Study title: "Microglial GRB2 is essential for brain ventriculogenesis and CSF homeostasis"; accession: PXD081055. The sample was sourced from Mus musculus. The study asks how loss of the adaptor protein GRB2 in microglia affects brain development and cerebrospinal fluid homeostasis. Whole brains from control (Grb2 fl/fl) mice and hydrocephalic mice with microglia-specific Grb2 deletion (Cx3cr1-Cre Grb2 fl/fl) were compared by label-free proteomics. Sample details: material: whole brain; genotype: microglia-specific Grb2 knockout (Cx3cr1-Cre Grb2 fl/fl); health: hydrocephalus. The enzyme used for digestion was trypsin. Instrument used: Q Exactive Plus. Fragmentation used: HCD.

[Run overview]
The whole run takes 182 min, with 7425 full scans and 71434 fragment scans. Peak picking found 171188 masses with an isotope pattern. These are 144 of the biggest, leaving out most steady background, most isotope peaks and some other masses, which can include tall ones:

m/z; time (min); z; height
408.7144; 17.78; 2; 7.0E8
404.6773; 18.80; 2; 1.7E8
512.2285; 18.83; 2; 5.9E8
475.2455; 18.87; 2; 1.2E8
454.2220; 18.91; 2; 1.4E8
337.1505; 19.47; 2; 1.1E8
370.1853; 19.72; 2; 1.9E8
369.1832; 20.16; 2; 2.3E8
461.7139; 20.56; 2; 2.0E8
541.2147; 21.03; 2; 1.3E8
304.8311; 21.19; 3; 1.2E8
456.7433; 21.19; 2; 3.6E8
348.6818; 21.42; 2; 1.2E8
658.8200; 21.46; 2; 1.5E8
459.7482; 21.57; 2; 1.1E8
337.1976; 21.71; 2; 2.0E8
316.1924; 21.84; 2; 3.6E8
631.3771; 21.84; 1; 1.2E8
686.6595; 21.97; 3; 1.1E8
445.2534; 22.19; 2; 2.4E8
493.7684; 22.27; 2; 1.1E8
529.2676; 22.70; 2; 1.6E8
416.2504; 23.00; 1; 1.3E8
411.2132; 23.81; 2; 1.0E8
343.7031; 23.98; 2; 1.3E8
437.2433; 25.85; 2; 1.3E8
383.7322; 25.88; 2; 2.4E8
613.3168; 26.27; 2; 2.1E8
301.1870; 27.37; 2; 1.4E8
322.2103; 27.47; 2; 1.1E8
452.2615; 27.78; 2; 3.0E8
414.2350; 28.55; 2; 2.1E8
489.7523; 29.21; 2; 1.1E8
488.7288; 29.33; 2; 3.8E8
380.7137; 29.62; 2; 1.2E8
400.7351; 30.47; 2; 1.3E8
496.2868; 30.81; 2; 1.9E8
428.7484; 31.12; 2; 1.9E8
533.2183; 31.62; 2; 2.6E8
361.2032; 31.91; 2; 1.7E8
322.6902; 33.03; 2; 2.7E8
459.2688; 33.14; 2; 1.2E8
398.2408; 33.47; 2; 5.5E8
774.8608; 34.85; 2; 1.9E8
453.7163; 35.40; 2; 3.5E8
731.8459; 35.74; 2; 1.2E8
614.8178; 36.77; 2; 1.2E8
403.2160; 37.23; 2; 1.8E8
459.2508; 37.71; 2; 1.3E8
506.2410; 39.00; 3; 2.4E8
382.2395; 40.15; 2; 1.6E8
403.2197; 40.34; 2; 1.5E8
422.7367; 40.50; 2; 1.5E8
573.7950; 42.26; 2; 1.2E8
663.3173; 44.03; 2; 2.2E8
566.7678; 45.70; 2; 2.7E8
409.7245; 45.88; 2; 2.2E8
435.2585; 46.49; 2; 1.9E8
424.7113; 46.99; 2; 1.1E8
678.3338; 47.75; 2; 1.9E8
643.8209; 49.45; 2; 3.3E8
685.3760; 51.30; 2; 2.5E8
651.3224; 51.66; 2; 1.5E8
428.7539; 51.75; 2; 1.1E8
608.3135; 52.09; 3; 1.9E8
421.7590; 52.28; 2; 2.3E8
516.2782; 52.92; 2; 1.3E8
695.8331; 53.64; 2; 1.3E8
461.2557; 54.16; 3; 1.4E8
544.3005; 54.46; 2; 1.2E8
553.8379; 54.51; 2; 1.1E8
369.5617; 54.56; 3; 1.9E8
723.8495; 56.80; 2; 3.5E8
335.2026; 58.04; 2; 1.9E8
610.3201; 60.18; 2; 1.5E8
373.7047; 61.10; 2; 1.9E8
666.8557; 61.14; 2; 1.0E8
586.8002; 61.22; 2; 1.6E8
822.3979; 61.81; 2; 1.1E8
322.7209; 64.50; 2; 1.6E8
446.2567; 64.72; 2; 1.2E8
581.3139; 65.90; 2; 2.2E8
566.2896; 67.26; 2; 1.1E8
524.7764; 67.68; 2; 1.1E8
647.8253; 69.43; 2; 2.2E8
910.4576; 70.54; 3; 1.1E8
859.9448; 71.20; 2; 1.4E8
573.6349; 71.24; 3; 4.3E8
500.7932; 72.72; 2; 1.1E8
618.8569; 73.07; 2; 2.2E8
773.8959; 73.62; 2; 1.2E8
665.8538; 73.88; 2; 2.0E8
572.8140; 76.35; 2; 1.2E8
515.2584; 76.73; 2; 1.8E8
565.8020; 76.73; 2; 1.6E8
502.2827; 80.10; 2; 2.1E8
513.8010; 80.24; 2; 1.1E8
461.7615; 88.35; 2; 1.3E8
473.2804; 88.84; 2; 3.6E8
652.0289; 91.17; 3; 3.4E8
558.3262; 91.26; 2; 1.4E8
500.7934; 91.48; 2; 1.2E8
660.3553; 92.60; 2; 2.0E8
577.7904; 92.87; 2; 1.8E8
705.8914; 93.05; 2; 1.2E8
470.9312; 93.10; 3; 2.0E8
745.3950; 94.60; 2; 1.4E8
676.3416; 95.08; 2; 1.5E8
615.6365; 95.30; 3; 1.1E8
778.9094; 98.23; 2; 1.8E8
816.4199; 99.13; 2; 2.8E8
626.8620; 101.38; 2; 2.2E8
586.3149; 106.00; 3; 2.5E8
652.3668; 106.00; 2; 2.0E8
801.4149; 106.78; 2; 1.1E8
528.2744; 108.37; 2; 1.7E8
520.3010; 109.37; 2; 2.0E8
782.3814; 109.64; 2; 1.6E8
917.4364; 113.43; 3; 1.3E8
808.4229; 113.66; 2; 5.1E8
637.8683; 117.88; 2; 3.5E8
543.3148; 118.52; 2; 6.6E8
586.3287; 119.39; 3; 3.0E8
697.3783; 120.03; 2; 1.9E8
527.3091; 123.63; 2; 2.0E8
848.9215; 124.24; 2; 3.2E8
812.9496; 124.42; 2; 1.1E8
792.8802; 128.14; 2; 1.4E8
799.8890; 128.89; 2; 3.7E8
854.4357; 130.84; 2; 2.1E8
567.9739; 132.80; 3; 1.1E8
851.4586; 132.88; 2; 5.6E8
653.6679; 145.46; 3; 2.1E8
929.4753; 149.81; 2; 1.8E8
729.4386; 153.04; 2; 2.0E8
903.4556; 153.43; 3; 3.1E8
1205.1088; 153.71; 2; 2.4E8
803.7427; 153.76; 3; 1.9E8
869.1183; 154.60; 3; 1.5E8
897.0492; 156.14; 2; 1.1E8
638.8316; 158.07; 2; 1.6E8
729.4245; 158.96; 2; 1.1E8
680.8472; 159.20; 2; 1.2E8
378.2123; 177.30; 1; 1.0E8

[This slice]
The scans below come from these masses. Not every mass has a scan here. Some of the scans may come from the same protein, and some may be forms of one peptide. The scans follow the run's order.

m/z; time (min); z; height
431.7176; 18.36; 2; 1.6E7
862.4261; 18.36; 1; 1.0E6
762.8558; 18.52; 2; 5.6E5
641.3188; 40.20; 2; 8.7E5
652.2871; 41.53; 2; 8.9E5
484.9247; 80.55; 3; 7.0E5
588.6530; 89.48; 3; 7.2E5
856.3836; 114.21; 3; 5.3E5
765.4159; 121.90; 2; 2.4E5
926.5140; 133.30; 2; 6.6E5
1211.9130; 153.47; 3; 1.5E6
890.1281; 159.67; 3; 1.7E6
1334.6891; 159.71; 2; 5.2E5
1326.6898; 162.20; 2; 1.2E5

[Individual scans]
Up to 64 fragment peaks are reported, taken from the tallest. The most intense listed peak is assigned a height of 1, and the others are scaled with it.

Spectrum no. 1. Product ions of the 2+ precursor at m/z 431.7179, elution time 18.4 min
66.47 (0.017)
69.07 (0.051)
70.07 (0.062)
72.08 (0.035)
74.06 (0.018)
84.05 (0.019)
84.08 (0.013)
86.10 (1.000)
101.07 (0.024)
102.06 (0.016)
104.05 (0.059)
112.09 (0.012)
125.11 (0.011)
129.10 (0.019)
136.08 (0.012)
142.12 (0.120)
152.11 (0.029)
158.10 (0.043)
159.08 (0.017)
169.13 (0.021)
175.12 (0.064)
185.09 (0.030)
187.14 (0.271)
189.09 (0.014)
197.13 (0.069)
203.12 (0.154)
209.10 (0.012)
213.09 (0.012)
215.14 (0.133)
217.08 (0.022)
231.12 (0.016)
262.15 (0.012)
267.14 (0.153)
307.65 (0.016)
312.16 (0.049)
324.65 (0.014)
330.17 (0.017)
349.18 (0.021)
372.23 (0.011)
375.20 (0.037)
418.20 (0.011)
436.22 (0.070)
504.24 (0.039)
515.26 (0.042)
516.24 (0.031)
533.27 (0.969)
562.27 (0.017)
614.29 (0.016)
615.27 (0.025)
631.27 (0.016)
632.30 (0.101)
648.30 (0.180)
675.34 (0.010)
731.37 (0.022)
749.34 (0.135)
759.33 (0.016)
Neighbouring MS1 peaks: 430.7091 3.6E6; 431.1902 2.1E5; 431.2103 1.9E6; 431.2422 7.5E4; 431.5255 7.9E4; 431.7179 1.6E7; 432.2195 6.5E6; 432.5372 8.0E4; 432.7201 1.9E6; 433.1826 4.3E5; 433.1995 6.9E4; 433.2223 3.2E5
Sequences that fit:
- ITDPSSSR (secure, 99%)
Protein: Lymphocyte antigen 6H (Ly6h, Q9WUC3)
Assignments: 70.07 [P immonium] | 74.06 [T immonium] | 86.10 [L/I immonium] | 112.09 [R-17 immonium] | 175.12 [y1] | 185.09 [int. PS] | 187.14 [a2] | 189.09 [int. TD-28] | 197.13 [b2-18] | 213.09 [int. DP] | 215.14 [b2] | 217.08 [int. TD] | 262.15 [y2] | 267.14 [y5^2] | 312.16 [b3-18] | 324.65 [y6^2] | 330.17 [b3] | 349.18 [y3] | 418.20 [y4-18] | 436.22 [y4] | 515.26 [y5-18] | 516.24 [y5-17] | 533.27 [y5] | 631.27 [y6-17] | 648.30 [y6] | 749.34 [y7]

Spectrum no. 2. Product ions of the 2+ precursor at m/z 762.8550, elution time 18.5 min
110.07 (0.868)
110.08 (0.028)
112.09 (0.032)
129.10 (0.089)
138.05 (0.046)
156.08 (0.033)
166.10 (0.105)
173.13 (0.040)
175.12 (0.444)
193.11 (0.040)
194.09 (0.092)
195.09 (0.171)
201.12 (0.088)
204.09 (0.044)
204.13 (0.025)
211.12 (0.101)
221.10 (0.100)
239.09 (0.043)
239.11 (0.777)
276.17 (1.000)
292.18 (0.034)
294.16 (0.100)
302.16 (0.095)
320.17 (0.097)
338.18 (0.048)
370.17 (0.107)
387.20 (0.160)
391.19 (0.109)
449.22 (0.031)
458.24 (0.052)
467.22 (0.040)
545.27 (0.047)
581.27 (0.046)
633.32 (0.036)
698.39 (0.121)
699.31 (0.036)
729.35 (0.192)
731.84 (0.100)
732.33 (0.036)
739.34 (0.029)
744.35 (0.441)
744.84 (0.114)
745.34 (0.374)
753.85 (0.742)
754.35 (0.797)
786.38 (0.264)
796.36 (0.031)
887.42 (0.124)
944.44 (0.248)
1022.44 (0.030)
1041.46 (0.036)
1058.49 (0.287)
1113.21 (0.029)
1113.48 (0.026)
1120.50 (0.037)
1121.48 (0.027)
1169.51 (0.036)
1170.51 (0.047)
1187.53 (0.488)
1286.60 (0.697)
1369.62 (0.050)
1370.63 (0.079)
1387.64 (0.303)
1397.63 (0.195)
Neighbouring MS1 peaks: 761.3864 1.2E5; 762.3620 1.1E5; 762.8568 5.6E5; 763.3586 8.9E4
Sequences that fit:
- HTVENGTGPSSAPDR (secure, 99%)
Protein: Sodium/potassium/calcium exchanger 3 (Slc24a3, Q99PD7)
Assignments: 110.07 [H immonium] | 112.09 [R-17 immonium] | 173.13 [int. TV-28] | 175.12 [y1] | 201.12 [int. TV] | 211.12 [a2] | 221.10 [b2-18] | 239.11 [b2] | 320.17 [b3-18] | 338.18 [b3] | 370.17 [b7^2] | 387.20 [y3] | 449.22 [b4-18] | 458.24 [y4] | 467.22 [b4] | 545.27 [y5] | 581.27 [b5] | 729.35 [y7] | 739.34 [b7] | 753.85 [precursor-18^2] | 754.35 [precursor-17^2] | 786.38 [y8] | 796.36 [b8] | 887.42 [y9] | 944.44 [y10] | 1041.46 [y11-17] | 1058.49 [y11] | 1120.50 [b12-18] | 1121.48 [b12-17] | 1169.51 [y12-18] | 1170.51 [y12-17] | 1187.53 [y12] | 1286.60 [y13] | 1369.62 [y14-18] | 1370.63 [y14-18 isotope] | 1387.64 [y14]

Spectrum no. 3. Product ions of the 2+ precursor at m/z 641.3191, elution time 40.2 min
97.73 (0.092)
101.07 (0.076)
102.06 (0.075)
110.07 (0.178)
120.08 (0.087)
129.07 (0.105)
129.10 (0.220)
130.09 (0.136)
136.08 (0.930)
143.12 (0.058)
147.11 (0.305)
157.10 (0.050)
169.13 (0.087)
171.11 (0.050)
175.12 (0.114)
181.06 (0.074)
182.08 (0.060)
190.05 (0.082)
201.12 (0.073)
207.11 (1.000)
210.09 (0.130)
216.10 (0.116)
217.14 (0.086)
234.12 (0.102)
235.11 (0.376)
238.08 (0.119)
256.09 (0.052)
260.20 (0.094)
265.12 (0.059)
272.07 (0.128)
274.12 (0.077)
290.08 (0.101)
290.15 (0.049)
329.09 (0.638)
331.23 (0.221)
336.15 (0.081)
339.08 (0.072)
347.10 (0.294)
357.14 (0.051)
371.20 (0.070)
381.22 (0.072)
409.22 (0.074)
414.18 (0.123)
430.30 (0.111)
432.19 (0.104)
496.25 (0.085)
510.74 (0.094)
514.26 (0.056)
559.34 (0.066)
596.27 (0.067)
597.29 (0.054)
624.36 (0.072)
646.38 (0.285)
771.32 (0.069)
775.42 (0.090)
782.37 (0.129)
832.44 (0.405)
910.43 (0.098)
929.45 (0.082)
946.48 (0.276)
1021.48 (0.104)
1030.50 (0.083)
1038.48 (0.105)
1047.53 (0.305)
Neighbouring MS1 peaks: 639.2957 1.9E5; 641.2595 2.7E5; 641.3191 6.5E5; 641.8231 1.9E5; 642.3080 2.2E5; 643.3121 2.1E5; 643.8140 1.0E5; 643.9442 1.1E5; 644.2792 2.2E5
Sequences that fit:
- AYTNGESEVAIK (secure, 99%)
Protein: Sodium/potassium/calcium exchanger 3 (Slc24a3, Q99PD7)
Assignments: 102.06 [E immonium] | 129.10 [y1-18] | 130.09 [y1-17] | 136.08 [Y immonium] | 143.12 [int. VA-28] | 147.11 [y1] | 171.11 [int. VA] | 207.11 [a2] | 216.10 [int. TN] | 235.11 [b2] | 260.20 [y2] | 265.12 [int. YT] | 331.23 [y3] | 336.15 [b3] | 430.30 [y4] | 432.19 [b4-18] | 559.34 [y5] | 646.38 [y6] | 775.42 [y7] | 832.44 [y8] | 929.45 [y9-17] | 946.48 [y9] | 1030.50 [y10-17] | 1047.53 [y10]

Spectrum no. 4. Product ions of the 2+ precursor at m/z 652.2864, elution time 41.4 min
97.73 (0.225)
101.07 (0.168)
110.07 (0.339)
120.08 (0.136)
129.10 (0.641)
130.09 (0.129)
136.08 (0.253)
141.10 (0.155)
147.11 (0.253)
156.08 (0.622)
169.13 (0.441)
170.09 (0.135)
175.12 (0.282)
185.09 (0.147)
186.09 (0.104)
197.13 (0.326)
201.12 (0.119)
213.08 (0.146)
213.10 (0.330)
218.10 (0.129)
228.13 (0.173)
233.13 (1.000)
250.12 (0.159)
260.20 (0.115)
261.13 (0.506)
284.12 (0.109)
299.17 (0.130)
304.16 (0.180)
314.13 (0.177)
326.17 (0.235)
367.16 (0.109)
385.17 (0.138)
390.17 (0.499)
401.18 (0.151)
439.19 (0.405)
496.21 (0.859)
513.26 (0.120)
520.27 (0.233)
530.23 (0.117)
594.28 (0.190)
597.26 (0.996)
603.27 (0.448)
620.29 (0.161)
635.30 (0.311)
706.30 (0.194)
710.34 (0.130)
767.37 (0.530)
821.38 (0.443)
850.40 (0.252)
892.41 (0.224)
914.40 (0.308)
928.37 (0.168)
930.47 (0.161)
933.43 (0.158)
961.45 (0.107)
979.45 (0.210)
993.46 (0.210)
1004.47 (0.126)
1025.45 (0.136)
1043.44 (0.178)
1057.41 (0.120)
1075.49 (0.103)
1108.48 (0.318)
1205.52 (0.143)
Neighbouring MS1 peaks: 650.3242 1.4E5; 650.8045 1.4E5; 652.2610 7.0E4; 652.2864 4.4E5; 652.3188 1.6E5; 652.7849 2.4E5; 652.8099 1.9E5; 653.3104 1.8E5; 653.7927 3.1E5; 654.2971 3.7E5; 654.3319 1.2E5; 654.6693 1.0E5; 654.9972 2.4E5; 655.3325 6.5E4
Sequences that fit:
- M[Oxidation]LENFFSEDR (probable, 90%)
Protein: Olfactory receptor (Or5k1, E9QAT7)
Assignments: 120.08 [F immonium] | 175.12 [y1] | 197.13 [b2-64] | 233.13 [a2] | 261.13 [b2] | 326.17 [b3-64] | 390.17 [b3] | 620.29 [precursor-64^2] | 821.38 [b7-64] | 914.40 [y7] | 1043.44 [y8]
Another precursor seems to contribute: INAANIATDDER, charge 2, m/z 651.82; its peaks: 228.13 [b2] | 299.17 [b3] | 304.16 [y2] | 706.30 [y6] | 933.43 [y8] | 1004.47 [y9]

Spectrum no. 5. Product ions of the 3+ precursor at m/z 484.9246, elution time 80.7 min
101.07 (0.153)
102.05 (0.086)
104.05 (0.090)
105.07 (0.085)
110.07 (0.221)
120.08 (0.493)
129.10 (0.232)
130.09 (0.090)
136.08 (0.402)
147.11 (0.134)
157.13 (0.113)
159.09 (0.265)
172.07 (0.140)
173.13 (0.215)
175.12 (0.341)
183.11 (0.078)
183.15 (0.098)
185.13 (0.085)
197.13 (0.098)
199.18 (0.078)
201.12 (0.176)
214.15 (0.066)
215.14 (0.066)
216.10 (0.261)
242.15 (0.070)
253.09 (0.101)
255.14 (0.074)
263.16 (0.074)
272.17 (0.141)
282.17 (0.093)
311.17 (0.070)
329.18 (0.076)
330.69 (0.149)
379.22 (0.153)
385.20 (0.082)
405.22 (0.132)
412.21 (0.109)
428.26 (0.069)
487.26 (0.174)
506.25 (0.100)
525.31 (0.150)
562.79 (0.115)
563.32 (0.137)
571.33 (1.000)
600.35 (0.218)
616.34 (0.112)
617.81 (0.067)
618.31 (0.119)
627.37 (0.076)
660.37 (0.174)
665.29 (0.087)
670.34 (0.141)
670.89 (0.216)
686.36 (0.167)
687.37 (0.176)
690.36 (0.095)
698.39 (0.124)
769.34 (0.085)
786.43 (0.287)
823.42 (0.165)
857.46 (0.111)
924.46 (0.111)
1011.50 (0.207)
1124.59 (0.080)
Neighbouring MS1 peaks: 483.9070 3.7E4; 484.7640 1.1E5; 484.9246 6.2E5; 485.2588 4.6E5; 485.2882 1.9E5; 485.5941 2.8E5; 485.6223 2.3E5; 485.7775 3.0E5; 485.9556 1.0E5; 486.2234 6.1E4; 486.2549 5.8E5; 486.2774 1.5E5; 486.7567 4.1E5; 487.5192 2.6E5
Sequences that fit:
- LSQLSTHDPLWR (secure, 99%)
Protein: F-box only protein 3 (Fbxo3, Q9DC63)
Assignments: 101.07 [Q immonium] | 110.07 [H immonium] | 159.09 [W immonium] | 173.13 [a2] | 175.12 [y1] | 183.11 [b2-18] | 201.12 [b2] | 311.17 [b3-18] | 329.18 [b3] | 412.21 [y6^2] | 506.25 [y8^2] | 562.79 [y9^2] | 571.33 [y4] | 617.81 [y10-18^2] | 618.31 [y10-17^2] | 670.34 [y11^2] | 686.36 [y5] | 823.42 [y6] | 924.46 [y7] | 1011.50 [y8] | 1124.59 [y9]

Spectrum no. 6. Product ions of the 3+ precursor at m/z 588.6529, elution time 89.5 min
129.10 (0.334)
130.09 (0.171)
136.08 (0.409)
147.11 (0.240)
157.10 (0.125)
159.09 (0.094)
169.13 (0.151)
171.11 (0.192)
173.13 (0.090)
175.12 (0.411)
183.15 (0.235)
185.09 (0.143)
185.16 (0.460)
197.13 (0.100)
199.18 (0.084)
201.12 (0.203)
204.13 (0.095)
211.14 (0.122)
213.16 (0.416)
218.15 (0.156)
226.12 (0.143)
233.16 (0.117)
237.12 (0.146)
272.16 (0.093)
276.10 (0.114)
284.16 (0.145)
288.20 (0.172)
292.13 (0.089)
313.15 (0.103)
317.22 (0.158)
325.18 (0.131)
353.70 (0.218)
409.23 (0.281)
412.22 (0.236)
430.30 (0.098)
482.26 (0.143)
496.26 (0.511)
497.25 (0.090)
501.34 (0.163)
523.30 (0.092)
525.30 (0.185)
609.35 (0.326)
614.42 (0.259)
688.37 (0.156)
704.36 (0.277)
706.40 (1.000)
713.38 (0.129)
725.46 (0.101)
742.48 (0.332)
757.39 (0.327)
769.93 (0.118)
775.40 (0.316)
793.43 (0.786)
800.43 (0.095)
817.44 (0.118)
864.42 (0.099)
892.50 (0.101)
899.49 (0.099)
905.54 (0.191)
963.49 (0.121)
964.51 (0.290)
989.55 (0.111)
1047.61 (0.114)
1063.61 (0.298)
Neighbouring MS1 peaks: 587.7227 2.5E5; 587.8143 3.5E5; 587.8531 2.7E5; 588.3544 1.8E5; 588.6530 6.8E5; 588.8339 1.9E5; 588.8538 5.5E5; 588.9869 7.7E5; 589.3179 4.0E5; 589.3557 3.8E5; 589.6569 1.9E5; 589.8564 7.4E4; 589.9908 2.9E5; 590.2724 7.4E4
Sequences that fit:
- SPQVLYSPVSPLSPHR (secure, 99%)
Protein: Protein bassoon (Bsn, O88737)
Assignments: 136.08 [Y immonium] | 157.10 [a2] | 169.13 [int. PV-28] | 173.13 [int. LS-28] | 175.12 [y1] | 183.15 [int. PL-28] | 185.09 [b2] | 185.16 [int. VL-28] | 197.13 [int. PV] | 201.12 [int. LS] | 211.14 [int. PL] | 213.16 [int. VL] | 226.12 [int. PQ] | 284.16 [int. SPV] | 313.15 [b3] | 325.18 [int. PQV] | 353.70 [y6^2] | 409.23 [y3] | 412.22 [b4] | 496.26 [y4] | 525.30 [b5] | 609.35 [y5] | 706.40 [y6] | 757.39 [b7-18] | 775.40 [b7] | 793.43 [y7] | 892.50 [y8] | 989.55 [y9]

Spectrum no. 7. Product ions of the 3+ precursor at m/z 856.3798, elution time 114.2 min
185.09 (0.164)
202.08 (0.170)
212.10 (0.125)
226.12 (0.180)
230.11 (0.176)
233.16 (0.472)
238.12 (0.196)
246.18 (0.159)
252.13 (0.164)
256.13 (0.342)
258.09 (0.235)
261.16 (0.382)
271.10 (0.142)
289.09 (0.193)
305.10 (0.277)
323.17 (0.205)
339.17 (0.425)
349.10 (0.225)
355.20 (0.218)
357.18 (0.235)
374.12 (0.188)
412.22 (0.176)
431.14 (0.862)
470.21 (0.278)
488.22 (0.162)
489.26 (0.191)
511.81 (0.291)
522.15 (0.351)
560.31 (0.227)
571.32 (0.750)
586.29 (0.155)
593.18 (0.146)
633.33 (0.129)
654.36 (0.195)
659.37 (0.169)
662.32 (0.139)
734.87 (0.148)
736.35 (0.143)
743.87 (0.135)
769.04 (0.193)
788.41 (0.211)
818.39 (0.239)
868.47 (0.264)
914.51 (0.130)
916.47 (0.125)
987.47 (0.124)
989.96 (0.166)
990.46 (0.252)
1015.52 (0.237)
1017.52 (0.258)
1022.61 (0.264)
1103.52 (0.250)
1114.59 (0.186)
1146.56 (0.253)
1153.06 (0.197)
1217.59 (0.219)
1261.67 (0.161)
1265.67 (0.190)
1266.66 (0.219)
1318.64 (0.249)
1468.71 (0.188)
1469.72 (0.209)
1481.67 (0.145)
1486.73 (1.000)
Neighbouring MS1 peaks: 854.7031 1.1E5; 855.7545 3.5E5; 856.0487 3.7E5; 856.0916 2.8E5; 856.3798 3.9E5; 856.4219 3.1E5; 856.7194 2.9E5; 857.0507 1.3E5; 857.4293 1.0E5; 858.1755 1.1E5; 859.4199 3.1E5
Sequences that fit: unassigned

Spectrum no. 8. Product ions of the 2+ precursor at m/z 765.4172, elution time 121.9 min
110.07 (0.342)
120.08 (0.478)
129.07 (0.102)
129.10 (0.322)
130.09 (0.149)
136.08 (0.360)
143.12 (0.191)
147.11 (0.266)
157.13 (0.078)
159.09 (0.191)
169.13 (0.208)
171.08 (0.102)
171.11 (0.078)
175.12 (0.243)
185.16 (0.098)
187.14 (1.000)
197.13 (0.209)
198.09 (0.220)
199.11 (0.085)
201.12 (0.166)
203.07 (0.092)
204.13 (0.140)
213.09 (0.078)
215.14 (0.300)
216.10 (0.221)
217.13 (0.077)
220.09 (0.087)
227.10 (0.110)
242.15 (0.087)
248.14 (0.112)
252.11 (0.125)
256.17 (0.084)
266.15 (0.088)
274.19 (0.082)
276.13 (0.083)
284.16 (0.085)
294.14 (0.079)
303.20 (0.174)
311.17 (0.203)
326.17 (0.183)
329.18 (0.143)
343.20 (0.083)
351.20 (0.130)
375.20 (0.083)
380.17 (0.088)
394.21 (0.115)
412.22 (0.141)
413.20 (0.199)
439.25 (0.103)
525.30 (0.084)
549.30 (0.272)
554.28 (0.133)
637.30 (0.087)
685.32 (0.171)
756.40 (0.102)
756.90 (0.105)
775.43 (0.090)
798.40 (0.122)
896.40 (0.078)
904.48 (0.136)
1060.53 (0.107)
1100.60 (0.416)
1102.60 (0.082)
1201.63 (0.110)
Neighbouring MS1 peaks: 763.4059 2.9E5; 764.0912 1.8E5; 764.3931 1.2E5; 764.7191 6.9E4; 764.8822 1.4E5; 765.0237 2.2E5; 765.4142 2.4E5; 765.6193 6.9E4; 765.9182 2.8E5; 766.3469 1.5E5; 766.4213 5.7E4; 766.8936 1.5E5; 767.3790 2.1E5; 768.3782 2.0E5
Sequences that fit:
- QSITPVEIDMIVGK (secure, 99%)
Protein: Profilin-2 (Pfn2, Q9JJV2)
Assignments: 129.10 [y1-18] | 130.09 [y1-17] | 147.11 [y1] | 198.09 [b2-18] | 204.13 [y2] | 216.10 [b2] | 303.20 [y3] | 311.17 [b3-18] | 326.17 [int. PVE] | 329.18 [b3] | 412.22 [b4-18] | 413.20 [b4-17] | 439.25 [int. PVEI] | 554.28 [int. PVEID] | 685.32 [int. PVEIDM] | 756.40 [precursor-18^2] | 756.90 [precursor-17^2] | 775.43 [y7] | 904.48 [y8] | 1100.60 [y10] | 1201.63 [y11]

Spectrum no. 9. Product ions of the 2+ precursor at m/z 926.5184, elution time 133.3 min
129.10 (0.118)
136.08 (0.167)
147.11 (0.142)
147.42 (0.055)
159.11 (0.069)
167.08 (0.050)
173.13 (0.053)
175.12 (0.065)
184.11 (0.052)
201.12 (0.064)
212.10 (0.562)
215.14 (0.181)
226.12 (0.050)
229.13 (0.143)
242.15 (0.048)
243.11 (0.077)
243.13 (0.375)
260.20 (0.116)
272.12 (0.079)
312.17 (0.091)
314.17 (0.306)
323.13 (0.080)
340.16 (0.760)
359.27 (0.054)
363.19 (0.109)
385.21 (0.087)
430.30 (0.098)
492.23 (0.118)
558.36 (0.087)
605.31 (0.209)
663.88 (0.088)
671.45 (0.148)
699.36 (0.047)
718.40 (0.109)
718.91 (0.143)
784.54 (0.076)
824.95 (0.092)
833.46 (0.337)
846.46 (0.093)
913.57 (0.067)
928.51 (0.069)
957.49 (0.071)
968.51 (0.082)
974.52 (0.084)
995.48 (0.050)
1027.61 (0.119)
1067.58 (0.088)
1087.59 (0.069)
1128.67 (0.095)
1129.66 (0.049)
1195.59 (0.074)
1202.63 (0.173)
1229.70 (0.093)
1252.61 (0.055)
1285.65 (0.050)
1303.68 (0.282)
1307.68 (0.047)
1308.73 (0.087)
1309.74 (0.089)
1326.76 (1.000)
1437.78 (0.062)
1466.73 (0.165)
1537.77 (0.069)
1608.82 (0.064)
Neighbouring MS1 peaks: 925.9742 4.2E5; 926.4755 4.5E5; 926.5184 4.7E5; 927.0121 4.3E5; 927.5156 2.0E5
Sequences that fit:
- SVPNQPTTNEILQAVLK (probable, 90%)
Protein: Proteasome adapter and scaffold protein ECM29 (Ecpas, Q6PDI5)
Assignments: 129.10 [y1-18] | 147.11 [y1] | 159.11 [a2] | 260.20 [y2] | 340.16 [int. PNQ] | 359.27 [y3] | 430.30 [y4] | 558.36 [y5] | 663.88 [y12^2] | 671.45 [y6] | 718.91 [y13-18^2] | 824.95 [y15-17^2] | 833.46 [y15^2] | 913.57 [y8] | 1027.61 [y9] | 1128.67 [y10] | 1229.70 [y11] | 1309.74 [y12-17] | 1326.76 [y12] | 1437.78 [y13-17]
Another precursor seems to contribute: LEAAYTDLQQILESEK, charge 2, m/z 925.97; its peaks: 243.13 [b2] | 314.17 [b3] | 363.19 [y3] | 385.21 [b4] | 492.23 [y4] | 605.31 [y5] | 718.40 [y6] | 846.46 [y7] | 974.52 [y8] | 1087.59 [y9] | 1202.63 [y10] | 1303.68 [y11] | 1466.73 [y12] | 1537.77 [y13] | 1608.82 [y14]

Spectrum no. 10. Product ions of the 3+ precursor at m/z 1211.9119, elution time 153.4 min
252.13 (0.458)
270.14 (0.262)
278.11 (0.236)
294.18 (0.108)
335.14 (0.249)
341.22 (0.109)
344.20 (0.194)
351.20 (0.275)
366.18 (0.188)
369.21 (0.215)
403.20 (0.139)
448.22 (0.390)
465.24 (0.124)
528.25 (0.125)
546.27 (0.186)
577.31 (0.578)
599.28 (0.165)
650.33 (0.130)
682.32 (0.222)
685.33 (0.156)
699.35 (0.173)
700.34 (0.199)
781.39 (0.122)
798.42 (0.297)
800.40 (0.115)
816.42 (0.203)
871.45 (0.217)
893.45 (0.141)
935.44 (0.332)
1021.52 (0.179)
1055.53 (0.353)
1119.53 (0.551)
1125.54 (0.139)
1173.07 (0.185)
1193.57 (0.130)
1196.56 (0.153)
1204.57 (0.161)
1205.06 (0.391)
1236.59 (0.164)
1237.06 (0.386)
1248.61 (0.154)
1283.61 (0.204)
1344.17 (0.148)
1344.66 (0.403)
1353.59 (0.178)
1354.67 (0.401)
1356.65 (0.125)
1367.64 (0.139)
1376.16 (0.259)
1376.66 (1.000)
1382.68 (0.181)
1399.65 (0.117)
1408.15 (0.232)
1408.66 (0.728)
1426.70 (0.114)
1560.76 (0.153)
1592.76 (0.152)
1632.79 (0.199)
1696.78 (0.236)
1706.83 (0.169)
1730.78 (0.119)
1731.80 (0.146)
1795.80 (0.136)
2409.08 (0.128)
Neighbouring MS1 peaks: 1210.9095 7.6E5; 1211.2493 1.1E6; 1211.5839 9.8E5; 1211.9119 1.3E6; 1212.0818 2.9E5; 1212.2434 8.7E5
Sequences that fit:
- KLM[Oxidation]QVN[Deamidated]DTLTSEDAGLQSSKNC[Carbamidomethyl]TEPALHEFPR (outside chance, 25%)
- KLM[Oxidation]Q[Deamidated]VNDTLTSEDAGLQSSKNC[Carbamidomethyl]TEPALHEFPR (outside chance, 5%)
- KLM[Oxidation]QVNDTLTSEDAGLQSSKNC[Carbamidomethyl]TEPALHEFPR via the M+1 peak (outside chance, 5%)
- another sequence or form (favoured, 65%)
Protein: Sodium/potassium/calcium exchanger 3 (Slc24a3, Q99PD7), if the peptide is right
Assignments under the best match: 685.33 [y5] | 781.39 [y6-17] | 798.42 [y6] | 1193.57 [y21^2] | 1237.06 [y22^2] | 1248.61 [b11] | 1344.17 [y24^2] | 1344.66 [y24^2 isotope] | 1356.65 [y11] | 1696.78 [y30^2]

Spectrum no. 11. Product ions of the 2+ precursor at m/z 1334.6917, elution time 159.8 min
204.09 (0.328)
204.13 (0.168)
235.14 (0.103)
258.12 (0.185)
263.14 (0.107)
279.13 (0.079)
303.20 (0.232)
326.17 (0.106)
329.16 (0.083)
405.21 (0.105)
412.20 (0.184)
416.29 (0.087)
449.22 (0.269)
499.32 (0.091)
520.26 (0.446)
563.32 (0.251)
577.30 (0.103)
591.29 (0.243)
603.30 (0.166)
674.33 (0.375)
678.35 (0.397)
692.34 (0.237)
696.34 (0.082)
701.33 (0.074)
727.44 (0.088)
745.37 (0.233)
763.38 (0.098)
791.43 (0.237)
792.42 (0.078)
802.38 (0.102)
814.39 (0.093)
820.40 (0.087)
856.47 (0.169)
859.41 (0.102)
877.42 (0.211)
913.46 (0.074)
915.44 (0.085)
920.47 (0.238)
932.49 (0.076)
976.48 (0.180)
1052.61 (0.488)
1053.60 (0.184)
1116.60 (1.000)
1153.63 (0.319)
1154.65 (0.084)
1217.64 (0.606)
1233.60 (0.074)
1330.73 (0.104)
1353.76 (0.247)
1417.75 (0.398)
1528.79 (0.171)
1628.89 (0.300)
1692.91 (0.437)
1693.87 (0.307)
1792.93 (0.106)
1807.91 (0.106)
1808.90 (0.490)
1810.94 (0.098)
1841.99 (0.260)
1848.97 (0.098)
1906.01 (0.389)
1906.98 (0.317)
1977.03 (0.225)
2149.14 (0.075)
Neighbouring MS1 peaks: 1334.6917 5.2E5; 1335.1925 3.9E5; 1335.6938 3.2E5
Sequences that fit:
- YVWAATAGGVFQSITPVEIDM[Oxidation]IVGK (secure, 99%)
Protein: Profilin-2 (Pfn2, Q9JJV2)
Assignments: 204.13 [y2] | 235.14 [a2] | 258.12 [int. WA] | 263.14 [b2] | 303.20 [y3] | 326.17 [int. PVE] | 329.16 [int. WAA] | 416.29 [y4] | 449.22 [b3] | 499.32 [y5-64] | 520.26 [b4] | 563.32 [y5] | 591.29 [b5] | 674.33 [b6-18] | 678.35 [y6] | 692.34 [b6] | 727.44 [y7-64] | 745.37 [b7-18] | 763.38 [b7] | 791.43 [y7] | 802.38 [b8-18] | 820.40 [b8] | 856.47 [y8-64] | 859.41 [b9-18] | 877.42 [b9] | 920.47 [y8] | 976.48 [b10] | 1116.60 [y10] | 1217.64 [y11] | 1233.60 [b12-18] | 1330.73 [y12] | 1353.76 [y13-64] | 1417.75 [y13] | 1528.79 [y14-17] | 1628.89 [y15-64] | 1692.91 [y15] | 1841.99 [y18-64] | 1848.97 [y17] | 1906.01 [y18] | 1977.03 [y19] | 2149.14 [y21]

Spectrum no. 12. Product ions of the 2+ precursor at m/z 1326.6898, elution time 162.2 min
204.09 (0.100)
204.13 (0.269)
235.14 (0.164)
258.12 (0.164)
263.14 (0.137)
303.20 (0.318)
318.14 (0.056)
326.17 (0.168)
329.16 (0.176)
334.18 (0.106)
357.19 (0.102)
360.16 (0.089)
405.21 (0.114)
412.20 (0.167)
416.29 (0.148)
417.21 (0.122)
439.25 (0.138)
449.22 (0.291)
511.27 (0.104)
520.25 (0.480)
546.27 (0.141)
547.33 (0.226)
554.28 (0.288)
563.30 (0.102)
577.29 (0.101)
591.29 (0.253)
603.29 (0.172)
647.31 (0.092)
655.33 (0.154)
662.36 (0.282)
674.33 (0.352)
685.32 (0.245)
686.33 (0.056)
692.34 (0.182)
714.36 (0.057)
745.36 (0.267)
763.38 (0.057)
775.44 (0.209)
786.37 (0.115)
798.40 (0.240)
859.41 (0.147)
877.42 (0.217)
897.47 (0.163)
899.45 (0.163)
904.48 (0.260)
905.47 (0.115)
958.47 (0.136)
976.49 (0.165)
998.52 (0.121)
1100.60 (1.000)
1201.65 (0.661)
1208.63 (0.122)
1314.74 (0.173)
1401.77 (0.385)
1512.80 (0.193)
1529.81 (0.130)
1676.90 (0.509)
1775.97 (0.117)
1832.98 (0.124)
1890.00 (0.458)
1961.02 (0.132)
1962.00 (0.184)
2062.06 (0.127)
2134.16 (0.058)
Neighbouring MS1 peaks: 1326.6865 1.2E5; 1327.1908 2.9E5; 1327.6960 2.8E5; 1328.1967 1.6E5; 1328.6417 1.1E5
Relative to scan 11, the neutral mass is about 16.00 Da lighter. The peaks in common include that scan's b5, b6, b7, b9, b10, y2, y3 and y4. Shifted by that mass: that scan's y6 to 662.36, y7 to 775.44, y8 to 904.48, y10 to 1100.60, y11 to 1201.65.
Sequences that fit:
- YVWAATAGGVFQSITPVEIDMIVGK (secure, 99%)
Protein: Profilin-2 (Pfn2, Q9JJV2)
Assignments: 204.13 [y2] | 235.14 [a2] | 258.12 [int. WA] | 263.14 [b2] | 303.20 [y3] | 326.17 [int. PVE] | 329.16 [int. WAA] | 357.19 [int. VWA] | 360.16 [int. IDM] | 416.29 [y4] | 439.25 [int. PVEI] | 449.22 [b3] | 520.25 [b4] | 547.33 [y5] | 554.28 [int. PVEID] | 563.30 [a5] | 591.29 [b5] | 662.36 [y6] | 674.33 [b6-18] | 685.32 [int. PVEIDM] | 692.34 [b6] | 745.36 [b7-18] | 763.38 [b7] | 775.44 [y7] | 859.41 [b9-18] | 877.42 [b9] | 904.48 [y8] | 958.47 [b10-18] | 976.49 [b10] | 1100.60 [y10] | 1201.65 [y11] | 1314.74 [y12] | 1401.77 [y13] | 1512.80 [y14-17] | 1529.81 [y14] | 1676.90 [y15] | 1775.97 [y16] | 1832.98 [y17] | 1890.00 [y18] | 1961.02 [y19]

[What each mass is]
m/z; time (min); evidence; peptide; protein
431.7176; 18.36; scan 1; ITDPSSSR; Ly6h
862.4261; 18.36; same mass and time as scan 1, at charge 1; ITDPSSSR; Ly6h
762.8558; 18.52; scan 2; HTVENGTGPSSAPDR; Slc24a3
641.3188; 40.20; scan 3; AYTNGESEVAIK; Slc24a3
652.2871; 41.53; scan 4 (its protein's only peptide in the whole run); M[Oxidation]LENFFSEDR; Or5k1 (rests on one peptide)
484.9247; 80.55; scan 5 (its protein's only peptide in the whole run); LSQLSTHDPLWR; Fbxo3 (rests on one peptide)
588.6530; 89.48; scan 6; SPQVLYSPVSPLSPHR; Bsn
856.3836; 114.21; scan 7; unassigned; -
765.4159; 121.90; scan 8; QSITPVEIDMIVGK; Pfn2
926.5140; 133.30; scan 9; SVPNQPTTNEILQAVLK; Ecpas
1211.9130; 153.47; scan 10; KLM[Oxidation]QVN[Deamidated]DTLTSEDAGLQSSKNC[Carbamidomethyl]TEPALHEFPR (only a guess); Slc24a3, if the peptide is right
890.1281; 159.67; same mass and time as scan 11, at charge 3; YVWAATAGGVFQSITPVEIDM[Oxidation]IVGK; Pfn2
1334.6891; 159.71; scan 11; YVWAATAGGVFQSITPVEIDM[Oxidation]IVGK; Pfn2
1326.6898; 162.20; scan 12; YVWAATAGGVFQSITPVEIDMIVGK; Pfn2

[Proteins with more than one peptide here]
- Scans 2 and 3: 2 peptides of Sodium/potassium/calcium exchanger 3 (Slc24a3, Q99PD7). These scans cover residues 362-373 and 378-392 of its 645 residues. Scan 10 may belong here too.
- Scans 8, 11 and 12: 2 peptides of Profilin-2 (Pfn2, Q9JJV2). These scans cover residues 30-54 of its 140 residues.